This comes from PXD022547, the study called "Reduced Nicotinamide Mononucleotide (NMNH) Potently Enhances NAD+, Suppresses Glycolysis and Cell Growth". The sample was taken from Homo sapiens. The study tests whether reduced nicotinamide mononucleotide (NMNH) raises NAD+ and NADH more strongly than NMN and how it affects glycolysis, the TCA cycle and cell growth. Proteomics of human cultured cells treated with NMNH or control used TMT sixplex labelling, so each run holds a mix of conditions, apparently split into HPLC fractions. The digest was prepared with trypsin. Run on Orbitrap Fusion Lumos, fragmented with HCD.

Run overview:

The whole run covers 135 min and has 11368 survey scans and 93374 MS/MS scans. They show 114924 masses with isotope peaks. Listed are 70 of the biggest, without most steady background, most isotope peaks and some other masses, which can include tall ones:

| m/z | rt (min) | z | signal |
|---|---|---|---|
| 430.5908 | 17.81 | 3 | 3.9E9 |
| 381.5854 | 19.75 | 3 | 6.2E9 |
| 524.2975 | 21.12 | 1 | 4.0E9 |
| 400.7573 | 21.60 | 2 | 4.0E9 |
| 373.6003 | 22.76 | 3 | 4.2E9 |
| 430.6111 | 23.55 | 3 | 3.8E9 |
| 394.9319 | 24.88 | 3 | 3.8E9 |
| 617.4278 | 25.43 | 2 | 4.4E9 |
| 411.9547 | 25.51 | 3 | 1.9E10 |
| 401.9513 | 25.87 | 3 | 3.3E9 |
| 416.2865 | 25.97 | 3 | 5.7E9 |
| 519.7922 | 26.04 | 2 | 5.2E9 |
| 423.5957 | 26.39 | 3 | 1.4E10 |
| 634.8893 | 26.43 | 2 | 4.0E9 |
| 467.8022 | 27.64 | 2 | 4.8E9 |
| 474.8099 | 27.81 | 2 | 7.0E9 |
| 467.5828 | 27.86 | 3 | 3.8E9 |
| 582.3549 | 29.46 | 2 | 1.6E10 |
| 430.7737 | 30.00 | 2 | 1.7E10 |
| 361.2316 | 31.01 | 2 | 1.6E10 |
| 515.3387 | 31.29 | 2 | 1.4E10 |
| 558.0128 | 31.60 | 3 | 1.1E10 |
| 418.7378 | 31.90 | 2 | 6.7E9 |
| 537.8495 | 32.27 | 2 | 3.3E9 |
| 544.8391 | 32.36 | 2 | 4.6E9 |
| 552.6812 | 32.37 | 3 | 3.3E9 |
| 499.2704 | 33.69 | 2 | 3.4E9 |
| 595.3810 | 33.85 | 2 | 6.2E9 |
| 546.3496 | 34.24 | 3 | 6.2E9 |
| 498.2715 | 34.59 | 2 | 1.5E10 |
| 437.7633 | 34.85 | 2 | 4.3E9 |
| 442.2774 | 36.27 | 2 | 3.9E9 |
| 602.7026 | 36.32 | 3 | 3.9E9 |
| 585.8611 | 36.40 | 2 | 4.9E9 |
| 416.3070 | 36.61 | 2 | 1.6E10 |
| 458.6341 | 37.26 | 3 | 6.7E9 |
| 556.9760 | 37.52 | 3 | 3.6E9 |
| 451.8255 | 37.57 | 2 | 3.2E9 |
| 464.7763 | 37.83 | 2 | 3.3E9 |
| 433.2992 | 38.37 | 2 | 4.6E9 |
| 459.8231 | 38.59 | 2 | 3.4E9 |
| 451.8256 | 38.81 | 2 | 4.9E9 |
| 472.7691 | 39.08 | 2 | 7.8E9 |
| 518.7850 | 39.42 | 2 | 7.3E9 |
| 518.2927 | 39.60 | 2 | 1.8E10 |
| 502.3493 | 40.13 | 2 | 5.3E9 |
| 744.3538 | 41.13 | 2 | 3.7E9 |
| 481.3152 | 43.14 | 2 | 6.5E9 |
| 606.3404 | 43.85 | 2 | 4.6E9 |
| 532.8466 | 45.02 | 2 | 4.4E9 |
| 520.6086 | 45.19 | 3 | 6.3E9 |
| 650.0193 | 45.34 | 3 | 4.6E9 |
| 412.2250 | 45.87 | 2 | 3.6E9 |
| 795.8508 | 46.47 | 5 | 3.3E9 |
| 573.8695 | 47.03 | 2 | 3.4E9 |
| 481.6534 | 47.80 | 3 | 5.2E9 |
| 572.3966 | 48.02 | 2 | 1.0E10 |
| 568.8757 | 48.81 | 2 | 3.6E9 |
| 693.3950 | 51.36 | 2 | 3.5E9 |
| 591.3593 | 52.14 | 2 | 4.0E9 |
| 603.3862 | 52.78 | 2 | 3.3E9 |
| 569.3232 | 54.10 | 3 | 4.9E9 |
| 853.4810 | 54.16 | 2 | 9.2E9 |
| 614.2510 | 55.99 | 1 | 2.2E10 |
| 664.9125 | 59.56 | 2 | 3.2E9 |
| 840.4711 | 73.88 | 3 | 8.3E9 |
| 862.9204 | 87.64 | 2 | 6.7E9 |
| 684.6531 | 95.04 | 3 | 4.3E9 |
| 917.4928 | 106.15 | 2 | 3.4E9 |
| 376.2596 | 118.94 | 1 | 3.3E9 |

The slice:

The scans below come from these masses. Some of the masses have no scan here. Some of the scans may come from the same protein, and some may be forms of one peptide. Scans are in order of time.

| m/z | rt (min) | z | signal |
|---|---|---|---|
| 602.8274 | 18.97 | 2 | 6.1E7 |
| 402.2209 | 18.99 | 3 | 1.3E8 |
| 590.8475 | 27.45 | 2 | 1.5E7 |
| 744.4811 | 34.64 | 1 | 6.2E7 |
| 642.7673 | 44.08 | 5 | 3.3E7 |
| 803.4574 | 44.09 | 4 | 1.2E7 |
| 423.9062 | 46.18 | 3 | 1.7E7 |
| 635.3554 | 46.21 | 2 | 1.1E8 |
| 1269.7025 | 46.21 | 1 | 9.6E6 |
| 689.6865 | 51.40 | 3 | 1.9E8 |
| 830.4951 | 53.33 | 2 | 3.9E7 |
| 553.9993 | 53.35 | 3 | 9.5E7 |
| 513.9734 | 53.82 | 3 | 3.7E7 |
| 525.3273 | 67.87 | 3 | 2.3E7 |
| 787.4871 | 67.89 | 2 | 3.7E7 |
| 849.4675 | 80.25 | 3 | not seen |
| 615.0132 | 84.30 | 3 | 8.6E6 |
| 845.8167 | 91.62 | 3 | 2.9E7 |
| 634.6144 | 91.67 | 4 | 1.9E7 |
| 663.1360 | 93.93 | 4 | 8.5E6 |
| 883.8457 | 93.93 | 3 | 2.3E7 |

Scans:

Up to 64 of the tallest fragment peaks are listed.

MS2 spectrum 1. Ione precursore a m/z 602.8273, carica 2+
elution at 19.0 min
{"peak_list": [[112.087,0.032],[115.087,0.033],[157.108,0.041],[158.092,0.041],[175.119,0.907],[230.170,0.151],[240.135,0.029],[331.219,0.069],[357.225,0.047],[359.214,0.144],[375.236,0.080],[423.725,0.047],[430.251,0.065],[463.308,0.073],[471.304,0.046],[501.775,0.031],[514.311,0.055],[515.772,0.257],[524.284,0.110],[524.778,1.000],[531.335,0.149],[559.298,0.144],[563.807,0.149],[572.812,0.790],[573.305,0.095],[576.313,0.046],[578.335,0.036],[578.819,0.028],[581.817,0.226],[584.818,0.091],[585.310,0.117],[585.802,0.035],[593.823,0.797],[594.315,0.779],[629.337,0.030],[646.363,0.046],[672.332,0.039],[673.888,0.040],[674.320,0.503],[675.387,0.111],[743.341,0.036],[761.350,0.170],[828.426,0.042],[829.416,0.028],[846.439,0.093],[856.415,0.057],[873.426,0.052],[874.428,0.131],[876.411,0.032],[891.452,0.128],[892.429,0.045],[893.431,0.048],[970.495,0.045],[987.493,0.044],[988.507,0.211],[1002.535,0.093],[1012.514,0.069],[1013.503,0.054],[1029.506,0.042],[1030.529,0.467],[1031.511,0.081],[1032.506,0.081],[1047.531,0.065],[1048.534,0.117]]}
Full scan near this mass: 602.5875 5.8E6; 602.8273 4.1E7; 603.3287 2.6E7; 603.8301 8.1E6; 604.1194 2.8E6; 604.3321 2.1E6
Interpreted peaks: y1 (175.119), precursor-H2O²⁺ (593.823), precursor-NH3²⁺ (594.315), b4 (674.320), b7 (1030.529), b7²⁺ (515.772), b5 (761.350), tag ion (230.170), y4 (531.335), b3 (559.298), b1 (359.214), b6 (874.428), a7 (1002.535), y7 (846.439), y2 (331.219), b7-H2O (1012.514), b2 (430.251), b6-H2O (856.415), y4-NH3 (514.311), b7-NH3 (1013.503), y7²⁺ (423.725), internal SLR (357.225), y5 (646.363), y7-H2O (828.426), y1-NH3 (158.092), y1-H2O (157.108), b5-H2O (743.341), imm R-NH3 (112.087), y5-NH3 (629.337), y7-NH3 (829.416)
Call: [+229.1629]-EAEDSLRR
Posterior probability: 99%

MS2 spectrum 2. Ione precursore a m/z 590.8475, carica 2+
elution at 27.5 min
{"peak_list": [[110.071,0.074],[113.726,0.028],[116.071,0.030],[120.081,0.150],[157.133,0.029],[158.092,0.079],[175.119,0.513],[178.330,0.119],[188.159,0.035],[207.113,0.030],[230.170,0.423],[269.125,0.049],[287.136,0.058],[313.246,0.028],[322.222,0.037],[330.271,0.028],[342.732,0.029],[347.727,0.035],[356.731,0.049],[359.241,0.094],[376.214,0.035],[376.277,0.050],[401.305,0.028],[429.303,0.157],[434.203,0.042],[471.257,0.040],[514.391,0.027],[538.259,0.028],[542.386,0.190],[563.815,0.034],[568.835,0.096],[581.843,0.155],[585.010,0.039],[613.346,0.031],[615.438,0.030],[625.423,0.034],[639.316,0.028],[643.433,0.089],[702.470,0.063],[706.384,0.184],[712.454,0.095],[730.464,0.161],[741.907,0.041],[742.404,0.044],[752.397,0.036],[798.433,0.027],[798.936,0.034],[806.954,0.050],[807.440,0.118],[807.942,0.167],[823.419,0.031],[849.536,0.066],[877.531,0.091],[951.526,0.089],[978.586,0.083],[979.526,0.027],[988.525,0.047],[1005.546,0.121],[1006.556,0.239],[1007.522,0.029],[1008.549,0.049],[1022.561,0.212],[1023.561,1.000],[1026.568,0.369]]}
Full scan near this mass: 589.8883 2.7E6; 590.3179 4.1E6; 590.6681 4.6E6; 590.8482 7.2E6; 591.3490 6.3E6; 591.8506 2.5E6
Interpreted peaks: y1 (175.119), tag ion (230.170), b3 (542.386), b5 (730.464), b2 (429.303), precursor-H2O²⁺ (581.843), imm F (120.081), b5-H2O (712.454), b6 (877.531), b4 (643.433), y1-NH3 (158.092), a6 (849.536), a5 (702.470), y2-NH3 (287.136), b5-H2O²⁺ (356.731), y3-NH3 (434.203), b4²⁺ (322.222), y6 (752.397), b4-H2O (625.423), y7 (823.419), a4 (615.438), y4 (538.259), y5 (639.316), a1 (330.271), a2 (401.305), a3 (514.391)
Call: [+229.1629]-KALTSFER
Posterior probability: 50%
Runners-up: K[+229.1629]ALTSFER (45%)
The site of the modification is ambiguous.

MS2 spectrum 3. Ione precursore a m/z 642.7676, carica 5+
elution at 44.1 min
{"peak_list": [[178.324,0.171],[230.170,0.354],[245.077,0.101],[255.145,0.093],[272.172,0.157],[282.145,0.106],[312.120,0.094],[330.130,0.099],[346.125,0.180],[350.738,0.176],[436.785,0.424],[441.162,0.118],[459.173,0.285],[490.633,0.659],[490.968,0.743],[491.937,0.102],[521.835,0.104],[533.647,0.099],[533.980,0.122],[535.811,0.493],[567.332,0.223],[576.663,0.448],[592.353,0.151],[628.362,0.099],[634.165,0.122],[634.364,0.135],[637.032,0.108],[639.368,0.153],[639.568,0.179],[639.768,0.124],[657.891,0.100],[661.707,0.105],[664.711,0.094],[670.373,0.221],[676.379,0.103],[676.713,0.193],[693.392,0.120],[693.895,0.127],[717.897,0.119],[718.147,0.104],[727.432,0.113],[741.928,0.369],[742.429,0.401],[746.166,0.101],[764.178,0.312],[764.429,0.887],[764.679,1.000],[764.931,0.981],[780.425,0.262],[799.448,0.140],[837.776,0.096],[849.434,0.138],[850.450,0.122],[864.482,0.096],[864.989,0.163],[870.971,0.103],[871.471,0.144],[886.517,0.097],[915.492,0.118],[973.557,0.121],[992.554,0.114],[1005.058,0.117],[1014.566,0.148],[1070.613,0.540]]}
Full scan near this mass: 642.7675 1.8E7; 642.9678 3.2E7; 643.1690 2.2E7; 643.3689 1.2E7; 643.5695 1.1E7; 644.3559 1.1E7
Interpreted peaks: b10³⁺ isotope (490.968), b10³⁺ (490.633), y8 (1070.613), y8²⁺ (535.811), b12³⁺ (576.663), b4²⁺ (436.785), y12²⁺ isotope (742.429), y12²⁺ (741.928), tag ion (230.170), b15³⁺ isotope (676.713), precursor-NH3⁵⁺ isotope (639.568), y4²⁺ (350.738), b12²⁺ isotope (864.989), y2 (272.172), precursor-NH3⁵⁺ (639.368), y9²⁺ (592.353), y14²⁺ isotope (871.471), internal PSGEAK[+229.1629] (799.448), y10-NH3²⁺ (634.364), y11²⁺ isotope (693.895), precursor-NH3⁵⁺ 2nd isotope (639.768), b11³⁺ isotope (533.980), y7 (973.557), y11²⁺ (693.392), b15-H2O²⁺ (1005.058), b6²⁺ (521.835), y14²⁺ (870.971), b15³⁺ (676.379), b11³⁺ (533.647), b12²⁺ (864.482), y2-NH3 (255.145)
Call: [+229.1629]-IK[+229.1629]GDAVGRVDEEPTTLPSGEAK[+229.1629]PR
Posterior probability: 99%

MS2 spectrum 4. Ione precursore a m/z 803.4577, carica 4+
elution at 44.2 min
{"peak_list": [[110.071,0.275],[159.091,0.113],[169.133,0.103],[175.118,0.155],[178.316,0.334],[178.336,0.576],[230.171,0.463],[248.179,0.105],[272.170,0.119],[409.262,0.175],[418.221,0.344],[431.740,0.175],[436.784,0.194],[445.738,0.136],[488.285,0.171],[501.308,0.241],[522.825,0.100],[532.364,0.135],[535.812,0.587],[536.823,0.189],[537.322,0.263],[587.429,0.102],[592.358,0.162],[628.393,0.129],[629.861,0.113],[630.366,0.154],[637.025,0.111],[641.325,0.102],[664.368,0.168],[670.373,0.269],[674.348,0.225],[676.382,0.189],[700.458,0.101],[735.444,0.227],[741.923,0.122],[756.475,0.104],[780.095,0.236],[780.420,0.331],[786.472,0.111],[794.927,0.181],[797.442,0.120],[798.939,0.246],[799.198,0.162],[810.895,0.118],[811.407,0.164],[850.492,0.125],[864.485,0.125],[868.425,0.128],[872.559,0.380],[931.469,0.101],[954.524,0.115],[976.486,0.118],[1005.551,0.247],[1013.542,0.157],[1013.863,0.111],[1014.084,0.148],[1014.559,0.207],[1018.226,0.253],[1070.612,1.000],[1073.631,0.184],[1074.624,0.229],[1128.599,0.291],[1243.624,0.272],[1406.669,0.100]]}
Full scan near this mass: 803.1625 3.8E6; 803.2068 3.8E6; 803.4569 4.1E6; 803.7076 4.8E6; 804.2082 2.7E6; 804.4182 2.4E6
Interpreted peaks: y8 (1070.612), y8²⁺ (535.812), tag ion (230.171), b4 (872.559), b15-NH3²⁺ (1005.551), precursor-NH3⁴⁺ (798.939), y20³⁺ (780.095), b10²⁺ (735.444), b4²⁺ (436.784), b15³⁺ (676.382), y9²⁺ (592.358), y1 (175.118), b8²⁺ (628.393), b12²⁺ (864.485), y12²⁺ (741.923), y13-H2O²⁺ (797.442), y2 (272.170), b14-H2O²⁺ (954.524), y4 (700.458)
Call: [+229.1629]-IK[+229.1629]GDAVGRVDEEPTTLPSGEAK[+229.1629]PR picked at isotope +1
Posterior probability: 90%

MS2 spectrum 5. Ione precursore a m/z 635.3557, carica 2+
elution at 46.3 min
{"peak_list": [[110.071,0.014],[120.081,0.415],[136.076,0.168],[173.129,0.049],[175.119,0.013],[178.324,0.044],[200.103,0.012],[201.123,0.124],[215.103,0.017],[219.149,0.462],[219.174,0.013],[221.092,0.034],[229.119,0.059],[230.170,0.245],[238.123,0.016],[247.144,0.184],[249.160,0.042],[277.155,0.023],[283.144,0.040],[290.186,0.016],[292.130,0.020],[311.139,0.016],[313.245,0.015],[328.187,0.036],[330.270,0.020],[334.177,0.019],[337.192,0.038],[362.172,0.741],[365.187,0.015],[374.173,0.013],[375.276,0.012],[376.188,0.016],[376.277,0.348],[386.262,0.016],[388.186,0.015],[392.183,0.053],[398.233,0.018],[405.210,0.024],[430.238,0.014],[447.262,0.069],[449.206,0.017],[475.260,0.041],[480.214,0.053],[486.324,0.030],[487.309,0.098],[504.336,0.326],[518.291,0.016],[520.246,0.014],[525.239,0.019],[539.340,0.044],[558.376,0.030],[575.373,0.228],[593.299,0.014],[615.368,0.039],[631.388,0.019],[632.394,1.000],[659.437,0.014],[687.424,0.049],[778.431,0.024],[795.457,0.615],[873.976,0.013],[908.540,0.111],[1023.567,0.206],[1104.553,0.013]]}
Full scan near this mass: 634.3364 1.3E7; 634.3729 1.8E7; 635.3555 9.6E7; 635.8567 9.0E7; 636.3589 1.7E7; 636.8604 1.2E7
Interpreted peaks: y4 (632.394), b3 (362.172), y5 (795.457), a2 (219.149), imm F (120.081), y1 (376.277), y2 (504.336), tag ion (230.170), y3 (575.373), y7 (1023.567), b2 (247.144), imm Y (136.076), internal DL-CO (201.123), y6 (908.540), y2-NH3 (487.309), a4 (447.262), internal DL (229.119), internal DLY (392.183), internal LY-CO (249.160), b4 (475.260), y4-NH3 (615.368), internal VDL (328.187), internal YG (221.092), y2-H2O (486.324), y5-NH3 (778.431), internal LY (277.155), internal YGA (292.130), a3 (334.177), y5²⁺ (398.233), internal DLYG (449.206), internal VD (215.103), internal AQ (200.103)
Call: FVDLYGAQK[+229.1629]
Posterior probability: 99%

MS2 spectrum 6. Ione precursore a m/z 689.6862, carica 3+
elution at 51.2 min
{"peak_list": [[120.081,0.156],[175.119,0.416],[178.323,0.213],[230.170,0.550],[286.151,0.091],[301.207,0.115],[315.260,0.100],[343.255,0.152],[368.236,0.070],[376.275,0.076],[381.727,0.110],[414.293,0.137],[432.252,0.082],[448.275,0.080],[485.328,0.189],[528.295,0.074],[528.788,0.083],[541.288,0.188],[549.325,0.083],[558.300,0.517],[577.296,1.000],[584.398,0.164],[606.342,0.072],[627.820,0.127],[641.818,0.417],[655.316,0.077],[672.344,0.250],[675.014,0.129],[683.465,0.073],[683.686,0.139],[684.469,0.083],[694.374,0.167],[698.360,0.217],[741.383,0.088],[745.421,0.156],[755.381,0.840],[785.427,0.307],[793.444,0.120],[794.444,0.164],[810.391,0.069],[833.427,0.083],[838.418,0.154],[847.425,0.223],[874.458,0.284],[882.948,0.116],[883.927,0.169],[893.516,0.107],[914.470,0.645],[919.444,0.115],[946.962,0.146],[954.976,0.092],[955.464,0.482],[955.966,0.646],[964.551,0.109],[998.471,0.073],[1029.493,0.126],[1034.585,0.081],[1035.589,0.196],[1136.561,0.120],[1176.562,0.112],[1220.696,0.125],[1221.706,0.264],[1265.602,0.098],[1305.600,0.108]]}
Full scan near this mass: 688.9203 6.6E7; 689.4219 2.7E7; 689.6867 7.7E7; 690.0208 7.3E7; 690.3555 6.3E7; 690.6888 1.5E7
Interpreted peaks: b8²⁺ (577.296), b11²⁺ (755.381), y8 (914.470), tag ion (230.170), y5 (558.300), b9²⁺ (641.818), y1 (175.119), y7 (785.427), b6-NH3 (874.458), y6 (672.344), b13²⁺ (847.425), b10²⁺ (698.360), y15²⁺ (883.927), b5-NH3 (745.421), imm F (120.081), b13-H2O²⁺ (838.418), b15²⁺ (946.962), precursor-H2O³⁺ (683.686), y9 (1029.493), b8-NH3 (1136.561), b14²⁺ (882.948), b1 (301.207), y10 (1176.562), b5²⁺ (381.727), y11 (1305.600), b9-NH3 (1265.602), y2-NH3 (286.151), b3 (549.325), b2 (448.275), y6-NH3 (655.316), b4 (606.342), y14²⁺ (810.391)
Call: [+229.1629]-AFTGREFDELNPSAQR
Posterior probability: 99%
Probable co-eluting peptide: [+229.1629]-LAAVVSAC[+57.0215]K[+229.1629] (2+, m/z 688.92): y1 (376.275), b2 (414.293), b3 (485.328), b4 (584.398), b5 (683.465), y4 (694.374), y5 (793.444), y8 (1034.585)

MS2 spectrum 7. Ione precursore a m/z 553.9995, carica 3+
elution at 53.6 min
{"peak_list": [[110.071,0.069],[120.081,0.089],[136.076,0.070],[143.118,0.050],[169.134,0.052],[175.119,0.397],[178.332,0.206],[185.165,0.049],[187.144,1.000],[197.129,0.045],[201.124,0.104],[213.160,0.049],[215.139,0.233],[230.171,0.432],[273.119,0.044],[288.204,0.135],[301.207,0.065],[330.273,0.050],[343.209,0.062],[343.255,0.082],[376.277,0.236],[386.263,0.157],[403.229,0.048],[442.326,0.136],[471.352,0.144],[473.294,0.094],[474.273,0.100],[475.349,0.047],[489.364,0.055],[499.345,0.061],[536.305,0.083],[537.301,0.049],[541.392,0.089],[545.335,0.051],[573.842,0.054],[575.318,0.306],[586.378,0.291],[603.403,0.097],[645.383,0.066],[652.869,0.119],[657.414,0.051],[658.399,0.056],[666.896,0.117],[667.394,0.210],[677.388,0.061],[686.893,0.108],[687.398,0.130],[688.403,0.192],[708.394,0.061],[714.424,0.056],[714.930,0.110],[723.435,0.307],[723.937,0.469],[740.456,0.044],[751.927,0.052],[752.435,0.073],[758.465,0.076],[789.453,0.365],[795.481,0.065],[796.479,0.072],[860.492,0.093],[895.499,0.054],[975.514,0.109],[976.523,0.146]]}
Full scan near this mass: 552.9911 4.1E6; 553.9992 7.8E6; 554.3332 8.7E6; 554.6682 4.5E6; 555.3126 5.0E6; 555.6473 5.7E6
Interpreted peaks: a2 (187.144), y11²⁺ isotope (723.937), tag ion (230.171), y1 (175.119), y7 (789.453), y11²⁺ (723.435), y5 (575.318), internal LK[+229.1629]D (586.378), b2 (215.139), y6 (688.403), internal LK[+229.1629] (471.352), y10²⁺ (666.896), y11-NH3²⁺ (714.930), y9 (975.514), y4 (474.273), internal K[+229.1629]D (473.294), y8 (860.492), internal K[+229.1629]DAT (645.383), y11-H2O²⁺ (714.424), internal LK[+229.1629]DA (657.414), y3 (403.229), b2-H2O (197.129), y2-NH3 (273.119)
Call: TILK[+229.1629]DATLTALDR
Posterior probability: 99%

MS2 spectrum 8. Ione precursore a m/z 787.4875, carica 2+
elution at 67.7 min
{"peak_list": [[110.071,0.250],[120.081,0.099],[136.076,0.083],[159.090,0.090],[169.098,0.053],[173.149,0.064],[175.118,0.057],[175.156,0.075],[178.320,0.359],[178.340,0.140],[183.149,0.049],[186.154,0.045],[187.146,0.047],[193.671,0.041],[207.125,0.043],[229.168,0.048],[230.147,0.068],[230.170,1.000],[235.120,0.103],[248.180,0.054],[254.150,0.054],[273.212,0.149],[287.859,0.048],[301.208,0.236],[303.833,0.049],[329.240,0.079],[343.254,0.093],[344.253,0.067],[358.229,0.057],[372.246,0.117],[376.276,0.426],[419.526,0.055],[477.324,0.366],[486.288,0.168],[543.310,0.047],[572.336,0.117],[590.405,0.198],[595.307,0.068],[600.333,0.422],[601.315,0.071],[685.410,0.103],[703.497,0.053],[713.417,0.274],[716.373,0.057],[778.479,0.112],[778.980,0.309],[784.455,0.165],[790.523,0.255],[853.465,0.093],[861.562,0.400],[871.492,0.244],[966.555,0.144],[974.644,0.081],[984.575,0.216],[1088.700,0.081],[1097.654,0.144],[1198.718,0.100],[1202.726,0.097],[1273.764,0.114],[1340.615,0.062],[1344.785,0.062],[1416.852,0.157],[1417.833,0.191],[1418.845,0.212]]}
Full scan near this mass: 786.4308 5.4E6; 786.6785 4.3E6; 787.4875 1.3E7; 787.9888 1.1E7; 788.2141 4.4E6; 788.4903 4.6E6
Interpreted peaks: tag ion (230.170), y1 (376.276), b4 (600.333), y6 (861.562), y2 (477.324), precursor-NH3²⁺ (778.980), b5 (713.417), y5 (790.523), b7 (871.492), b1 (301.208), b8 (984.575), y3 (590.405), b3 (486.288), b6 (784.455), a1 (273.212), b9 (1097.654), b8-H2O (966.555), b2 (372.246), a4 (572.336), y10 (1273.764), precursor-H2O²⁺ (778.479), b10 (1198.718), y9 (1202.726), b7-H2O (853.465), y8 (1088.700), y7 (974.644), a2 (344.253), y4 (703.497)
Call: [+229.1629]-AANNIASLLTK[+229.1629]
Posterior probability: 99%

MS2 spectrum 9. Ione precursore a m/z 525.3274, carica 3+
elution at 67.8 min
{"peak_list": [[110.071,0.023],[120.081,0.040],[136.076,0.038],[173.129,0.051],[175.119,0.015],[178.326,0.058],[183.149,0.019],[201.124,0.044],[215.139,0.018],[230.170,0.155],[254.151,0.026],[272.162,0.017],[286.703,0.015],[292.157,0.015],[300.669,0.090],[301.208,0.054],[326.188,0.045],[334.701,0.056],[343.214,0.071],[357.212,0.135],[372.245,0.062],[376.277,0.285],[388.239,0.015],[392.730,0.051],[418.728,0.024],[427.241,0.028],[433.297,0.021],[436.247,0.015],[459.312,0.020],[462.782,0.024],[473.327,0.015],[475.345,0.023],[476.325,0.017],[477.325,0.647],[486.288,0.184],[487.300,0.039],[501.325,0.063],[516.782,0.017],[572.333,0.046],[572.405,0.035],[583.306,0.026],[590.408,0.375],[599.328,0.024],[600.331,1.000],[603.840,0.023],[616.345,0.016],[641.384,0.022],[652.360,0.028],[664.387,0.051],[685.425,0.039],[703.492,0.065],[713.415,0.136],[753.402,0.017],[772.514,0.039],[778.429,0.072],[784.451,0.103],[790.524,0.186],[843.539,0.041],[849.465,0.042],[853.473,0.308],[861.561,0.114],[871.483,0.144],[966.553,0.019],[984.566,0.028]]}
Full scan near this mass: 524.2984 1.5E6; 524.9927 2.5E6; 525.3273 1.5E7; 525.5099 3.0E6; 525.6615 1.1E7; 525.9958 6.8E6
The same neutral mass as scan 8, in a different charge state and at about the same time. Shared peaks include scan 8's b7, b8, y1, y2, y3, y4, y5 and y6.
Interpreted peaks: b4 (600.331), y2 (477.325), y3 (590.408), b7-H2O (853.473), y1 (376.277), y5 (790.524), b3 (486.288), tag ion (230.170), b7 (871.483), b5 (713.415), y6 (861.561), b6 (784.451), y4 (703.492), b2 (372.245), b1 (301.208), internal SL-CO (173.129), a4 (572.333), internal SL (201.124), y5-H2O (772.514), a5 (685.425), b8 (984.566), b4-NH3 (583.306), internal IAS-H2O (254.151), y2-H2O (459.312), b8-H2O (966.553), internal LT (215.139), internal IAS (272.162), y3-H2O²⁺ (286.703)
Call: [+229.1629]-AANNIASLLTK[+229.1629]
Posterior probability: 99%

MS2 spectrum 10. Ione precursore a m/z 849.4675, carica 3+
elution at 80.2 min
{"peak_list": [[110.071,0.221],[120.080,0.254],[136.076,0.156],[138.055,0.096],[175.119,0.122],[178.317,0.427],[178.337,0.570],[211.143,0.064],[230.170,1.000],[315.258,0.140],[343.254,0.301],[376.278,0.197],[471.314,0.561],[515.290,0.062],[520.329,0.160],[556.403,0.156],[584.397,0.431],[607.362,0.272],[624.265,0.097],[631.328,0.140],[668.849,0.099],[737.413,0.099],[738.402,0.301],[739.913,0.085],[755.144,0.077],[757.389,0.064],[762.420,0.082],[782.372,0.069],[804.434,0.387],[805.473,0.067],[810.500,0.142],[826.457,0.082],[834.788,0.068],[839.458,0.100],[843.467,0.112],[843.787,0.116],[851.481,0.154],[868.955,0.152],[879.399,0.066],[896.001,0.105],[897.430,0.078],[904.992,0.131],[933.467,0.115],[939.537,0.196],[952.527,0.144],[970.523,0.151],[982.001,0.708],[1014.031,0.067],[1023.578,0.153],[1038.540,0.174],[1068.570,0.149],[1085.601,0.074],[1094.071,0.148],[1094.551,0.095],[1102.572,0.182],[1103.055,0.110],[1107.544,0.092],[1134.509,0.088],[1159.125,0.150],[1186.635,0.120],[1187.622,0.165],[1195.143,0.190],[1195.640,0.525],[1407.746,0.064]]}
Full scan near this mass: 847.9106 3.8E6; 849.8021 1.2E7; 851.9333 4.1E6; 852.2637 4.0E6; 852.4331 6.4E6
Interpreted peaks: tag ion (230.170), y16²⁺ (982.001), b2 (471.314), b3 (584.397), y13²⁺ (804.434), b1 (343.254), y5 (738.402), y4 (607.362), y1 (376.278), b6 (939.537), y18²⁺ (1102.572), y17²⁺ (1038.540), y3 (520.329), a3 (556.403), y6 (851.481), y8 (1023.578), y14²⁺ (868.955), b15²⁺ (970.523), b7 (1068.570), y18-NH3²⁺ (1094.071), y7 (952.527), b5 (810.500), a1 (315.258), b14²⁺ (904.992), precursor-NH3³⁺ (843.787), y15²⁺ (933.467), precursor-H2O³⁺ (843.467), b14-H2O²⁺ (896.001), b13-H2O²⁺ (839.458), b9-NH3²⁺ (668.849), y12²⁺ (739.913), b11²⁺ (762.420), b16²⁺ (1014.031), internal IP (211.143), b10-NH3 (1407.746)
Call: [+229.1629]-LQIPEEEREAVATIMSGSK[+229.1629]
Posterior probability: 99%

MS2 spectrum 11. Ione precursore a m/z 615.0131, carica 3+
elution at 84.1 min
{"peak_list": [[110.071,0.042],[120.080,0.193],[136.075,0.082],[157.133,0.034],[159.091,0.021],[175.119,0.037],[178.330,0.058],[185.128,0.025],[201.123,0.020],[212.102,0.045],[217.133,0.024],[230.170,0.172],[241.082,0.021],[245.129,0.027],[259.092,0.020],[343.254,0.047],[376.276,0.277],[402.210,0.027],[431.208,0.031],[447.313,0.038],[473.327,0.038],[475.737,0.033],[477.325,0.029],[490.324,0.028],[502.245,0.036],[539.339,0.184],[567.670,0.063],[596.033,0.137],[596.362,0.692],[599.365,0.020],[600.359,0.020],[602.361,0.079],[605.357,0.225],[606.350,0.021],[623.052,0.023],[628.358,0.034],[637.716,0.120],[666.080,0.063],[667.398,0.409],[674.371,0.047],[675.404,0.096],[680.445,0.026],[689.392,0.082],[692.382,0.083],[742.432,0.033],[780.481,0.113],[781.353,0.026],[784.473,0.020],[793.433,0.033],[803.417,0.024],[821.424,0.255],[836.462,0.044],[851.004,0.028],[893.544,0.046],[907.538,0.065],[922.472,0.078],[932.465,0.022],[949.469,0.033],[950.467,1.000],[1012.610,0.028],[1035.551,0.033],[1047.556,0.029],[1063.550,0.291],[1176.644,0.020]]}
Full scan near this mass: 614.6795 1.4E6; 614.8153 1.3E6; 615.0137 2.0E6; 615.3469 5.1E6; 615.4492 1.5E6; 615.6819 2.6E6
Interpreted peaks: b6 (950.467), y3 (596.362), y4 (667.398), b7 (1063.550), y1 (376.276), b5 (821.424), imm F (120.080), y2 (539.339), tag ion (230.170), y5 (780.481), b4 (692.382), imm Y (136.075), a6 (922.472), b1 (343.254), b4-H2O (674.371), internal LA-CO (157.133), a7 (1035.551), a5 (793.433), b2 (490.324), internal LA (185.128), b5-H2O (803.417), b6-H2O (932.465), internal EE-H2O (241.082), b8 (1176.644), internal EE (259.092)
Call: [+229.1629]-IFDSEEILAGYK[+229.1629]
Posterior probability: 99%

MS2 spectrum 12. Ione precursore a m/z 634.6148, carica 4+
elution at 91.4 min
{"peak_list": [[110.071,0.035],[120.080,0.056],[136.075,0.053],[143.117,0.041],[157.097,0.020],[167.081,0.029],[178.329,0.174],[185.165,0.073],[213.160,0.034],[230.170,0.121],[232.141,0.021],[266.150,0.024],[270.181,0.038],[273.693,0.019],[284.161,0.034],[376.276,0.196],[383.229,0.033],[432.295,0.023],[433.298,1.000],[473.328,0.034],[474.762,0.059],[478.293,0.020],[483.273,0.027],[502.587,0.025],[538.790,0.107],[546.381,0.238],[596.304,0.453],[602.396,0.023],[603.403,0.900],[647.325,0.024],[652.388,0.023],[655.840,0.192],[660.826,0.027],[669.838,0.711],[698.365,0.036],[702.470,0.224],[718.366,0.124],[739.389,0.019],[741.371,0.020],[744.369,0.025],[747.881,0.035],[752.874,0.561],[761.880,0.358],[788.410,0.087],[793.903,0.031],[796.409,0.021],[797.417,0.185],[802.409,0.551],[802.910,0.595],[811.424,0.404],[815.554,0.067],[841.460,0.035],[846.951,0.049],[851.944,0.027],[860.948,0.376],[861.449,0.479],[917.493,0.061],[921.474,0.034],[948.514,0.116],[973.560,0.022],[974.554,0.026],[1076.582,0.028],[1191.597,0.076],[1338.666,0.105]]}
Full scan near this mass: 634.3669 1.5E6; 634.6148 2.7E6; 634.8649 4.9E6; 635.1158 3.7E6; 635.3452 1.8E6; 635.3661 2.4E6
Interpreted peaks: y2 (433.298), y4 (603.403), b9²⁺ (669.838), b12-NH3²⁺ (802.910), b11-H2O²⁺ (752.874), b12-H2O²⁺ (802.409), b13²⁺ isotope (861.449), b8²⁺ (596.304), b12²⁺ (811.424), b13²⁺ (860.948), b11²⁺ (761.880), y3 (546.381), y5 (702.470), y1 (376.276), b10²⁺ (718.366), tag ion (230.170), b6 (948.514), b7²⁺ (538.790), b9 (1338.666), b8 (1191.597), internal VL-CO (185.165), y6 (815.554), b14²⁺ (917.493), b6²⁺ (474.762), imm F (120.080), imm Y (136.075), internal LVG (270.181), b4 (698.365), imm H (110.071), internal PSV (284.161), internal VL (213.160), internal PSVV (383.229), b7 (1076.582), b13-H2O²⁺ (851.944), b9-H2O²⁺ (660.826), internal PSV-H2O (266.150), b2 (478.293), internal VG (157.097), y3²⁺ (273.693)
Call: [+229.1629]-TFYGLHQDFPSVVLVGLGK[+229.1629]
Posterior probability: 99%

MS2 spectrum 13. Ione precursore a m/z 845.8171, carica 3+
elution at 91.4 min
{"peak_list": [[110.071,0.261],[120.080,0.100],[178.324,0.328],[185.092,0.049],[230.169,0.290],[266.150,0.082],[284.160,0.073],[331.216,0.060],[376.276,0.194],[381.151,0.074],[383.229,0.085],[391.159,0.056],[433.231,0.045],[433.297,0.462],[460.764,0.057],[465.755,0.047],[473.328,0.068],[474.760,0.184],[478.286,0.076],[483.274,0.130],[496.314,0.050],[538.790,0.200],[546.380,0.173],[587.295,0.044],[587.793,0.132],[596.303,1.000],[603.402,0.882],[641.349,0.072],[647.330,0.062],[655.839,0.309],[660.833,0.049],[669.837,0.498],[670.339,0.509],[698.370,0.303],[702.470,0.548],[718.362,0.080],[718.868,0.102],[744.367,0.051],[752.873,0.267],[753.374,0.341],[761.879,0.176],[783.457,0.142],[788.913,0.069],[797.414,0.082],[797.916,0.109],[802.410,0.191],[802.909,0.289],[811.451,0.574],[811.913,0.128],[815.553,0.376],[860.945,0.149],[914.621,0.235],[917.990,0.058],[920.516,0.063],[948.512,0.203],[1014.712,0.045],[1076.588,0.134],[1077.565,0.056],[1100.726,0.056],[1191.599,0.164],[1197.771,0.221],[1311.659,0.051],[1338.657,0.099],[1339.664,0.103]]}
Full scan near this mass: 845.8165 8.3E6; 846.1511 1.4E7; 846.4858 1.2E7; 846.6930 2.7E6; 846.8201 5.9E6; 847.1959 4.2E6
The same neutral mass as scan 12, at another charge and at about the same time. Recurring here: scan 12's b11²⁺, b13²⁺, y1, y2, y3, y4, y5 and y6.
Interpreted peaks: b8²⁺ (596.303), y4 (603.402), b5 (811.451), y5 (702.470), b9²⁺ isotope (670.339), b9²⁺ (669.837), y2 (433.297), y6 (815.553), b11-H2O²⁺ isotope (753.374), b4 (698.370), tag ion (230.169), b12-H2O²⁺ isotope (802.909), b11-H2O²⁺ (752.873), imm H (110.071), y7 (914.621), y10 (1197.771), b6 (948.512), b7²⁺ (538.790), y1 (376.276), b12-H2O²⁺ (802.410), b6²⁺ (474.760), b11²⁺ (761.879), y3 (546.380), b8 (1191.599), b13²⁺ (860.945), a5 (783.457), b8-NH3²⁺ (587.793), b9 isotope (1339.664), b10²⁺ isotope (718.868), imm F (120.080), b9 (1338.657), internal PSVV (383.229), internal PSV-H2O (266.150), b10²⁺ (718.362), b2 (478.286), internal HQD (381.151), internal PSV (284.160), b3 (641.349), a6 (920.516), b1 (331.216), y9 (1100.726), internal QDF (391.159), internal PSVVL (496.314), b9-H2O²⁺ (660.833), internal PS (185.092), b6-H2O²⁺ (465.755), b8-H2O²⁺ (587.295)
Call: [+229.1629]-TFYGLHQDFPSVVLVGLGK[+229.1629]
Posterior probability: 99%

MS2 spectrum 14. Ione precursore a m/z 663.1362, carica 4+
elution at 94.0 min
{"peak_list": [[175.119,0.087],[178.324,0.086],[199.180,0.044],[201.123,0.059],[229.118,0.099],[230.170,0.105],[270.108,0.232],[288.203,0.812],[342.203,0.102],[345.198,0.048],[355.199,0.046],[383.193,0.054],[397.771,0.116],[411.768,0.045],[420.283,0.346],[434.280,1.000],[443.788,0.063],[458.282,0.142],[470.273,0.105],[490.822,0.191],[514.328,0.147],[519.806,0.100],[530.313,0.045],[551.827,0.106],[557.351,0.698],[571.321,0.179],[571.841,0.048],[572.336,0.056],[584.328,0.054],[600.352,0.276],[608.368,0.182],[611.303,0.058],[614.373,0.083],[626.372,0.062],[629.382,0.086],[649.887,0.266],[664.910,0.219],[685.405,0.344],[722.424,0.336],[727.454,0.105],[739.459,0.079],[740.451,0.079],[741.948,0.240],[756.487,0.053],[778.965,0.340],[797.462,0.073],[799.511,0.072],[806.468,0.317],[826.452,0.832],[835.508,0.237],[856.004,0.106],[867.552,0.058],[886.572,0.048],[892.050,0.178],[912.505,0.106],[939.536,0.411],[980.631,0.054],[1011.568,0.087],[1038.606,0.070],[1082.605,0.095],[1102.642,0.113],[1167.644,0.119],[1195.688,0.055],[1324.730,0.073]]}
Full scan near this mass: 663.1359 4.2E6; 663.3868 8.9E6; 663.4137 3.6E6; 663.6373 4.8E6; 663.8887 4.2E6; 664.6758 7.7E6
Interpreted peaks: b6 (826.452), y2 (288.203), b3 (557.351), b7 (939.536), y11²⁺ (685.405), y13²⁺ (806.468), y9²⁺ (600.352), y10²⁺ (649.887), y12²⁺ (741.948), internal PGD (270.108), y5 (571.321), y7²⁺ (514.328), b2 (458.282), b9 (1167.644), y14²⁺ (856.004), tag ion (230.170), internal IVE (342.203), internal DI (229.118), y1 (175.119), internal VGDK[+229.1629] (629.382), y13-H2O²⁺ (797.462), b8 (1038.606), internal DI-CO (201.123), internal PGDIVE (611.303), internal PGDI (383.193), b1 (345.198), y8²⁺ (571.841), internal GDK[+229.1629] (530.313)
Call: [+229.1629]-DIVPGDIVEIAVGDK[+229.1629]VPADIR
Posterior probability: 99%

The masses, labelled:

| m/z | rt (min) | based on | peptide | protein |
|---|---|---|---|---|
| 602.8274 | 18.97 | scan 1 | [+229.1629]-EAEDSLRR | NARS1 |
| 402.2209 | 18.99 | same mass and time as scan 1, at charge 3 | [+229.1629]-EAEDSLRR | NARS1 |
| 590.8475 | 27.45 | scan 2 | [+229.1629]-KALTSFER (site uncertain) | HADHA |
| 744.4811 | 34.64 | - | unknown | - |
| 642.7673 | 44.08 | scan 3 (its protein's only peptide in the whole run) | [+229.1629]-IK[+229.1629]GDAVGRVDEEPTTLPSGEAK[+229.1629]PR | WASHC2A (rests on one peptide) |
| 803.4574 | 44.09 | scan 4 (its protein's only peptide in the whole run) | [+229.1629]-IK[+229.1629]GDAVGRVDEEPTTLPSGEAK[+229.1629]PR picked at isotope +1 | WASHC2A (rests on one peptide) |
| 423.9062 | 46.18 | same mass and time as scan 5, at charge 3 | FVDLYGAQK[+229.1629] | HADHA |
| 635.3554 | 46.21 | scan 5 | FVDLYGAQK[+229.1629] | HADHA |
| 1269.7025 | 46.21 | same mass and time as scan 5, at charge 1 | FVDLYGAQK[+229.1629] | HADHA |
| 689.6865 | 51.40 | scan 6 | [+229.1629]-AFTGREFDELNPSAQR | ATP2A2 |
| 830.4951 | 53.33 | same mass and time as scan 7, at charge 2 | TILK[+229.1629]DATLTALDR | HADHA |
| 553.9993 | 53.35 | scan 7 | TILK[+229.1629]DATLTALDR | HADHA |
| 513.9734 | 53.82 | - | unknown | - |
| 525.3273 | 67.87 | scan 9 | [+229.1629]-AANNIASLLTK[+229.1629] | THUMPD3 |
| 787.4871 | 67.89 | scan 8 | [+229.1629]-AANNIASLLTK[+229.1629] | THUMPD3 |
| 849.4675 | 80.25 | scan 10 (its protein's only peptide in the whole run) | [+229.1629]-LQIPEEEREAVATIMSGSK[+229.1629] | PRC1 (rests on one peptide) |
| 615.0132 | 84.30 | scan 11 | [+229.1629]-IFDSEEILAGYK[+229.1629] | NARS1 |
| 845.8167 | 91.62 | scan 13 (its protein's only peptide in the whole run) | [+229.1629]-TFYGLHQDFPSVVLVGLGK[+229.1629] | LAP3 (rests on one peptide) |
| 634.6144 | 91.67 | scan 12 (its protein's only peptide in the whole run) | [+229.1629]-TFYGLHQDFPSVVLVGLGK[+229.1629] | LAP3 (rests on one peptide) |
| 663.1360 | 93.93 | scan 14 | [+229.1629]-DIVPGDIVEIAVGDK[+229.1629]VPADIR | ATP2A2 |
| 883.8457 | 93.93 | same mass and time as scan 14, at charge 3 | [+229.1629]-DIVPGDIVEIAVGDK[+229.1629]VPADIR | ATP2A2 |

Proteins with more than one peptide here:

- Scans 1 and 11: 2 peptides of Asparagine--tRNA ligase, cytoplasmic (NARS1, O43776). These scans cover residues 84-91 and 479-490 of its 548 residues.
- Scans 2, 5 and 7: 3 peptides of Trifunctional enzyme subunit alpha, mitochondrial (HADHA, P40939). These scans cover residues 387-399, 415-422 and 720-728 of its 763 residues.
- Scans 6 and 14: 2 peptides of Sarcoplasmic/endoplasmic reticulum calcium ATPase 2 (ATP2A2, P16615). These scans cover residues 144-164 and 651-666 of its 1042 residues.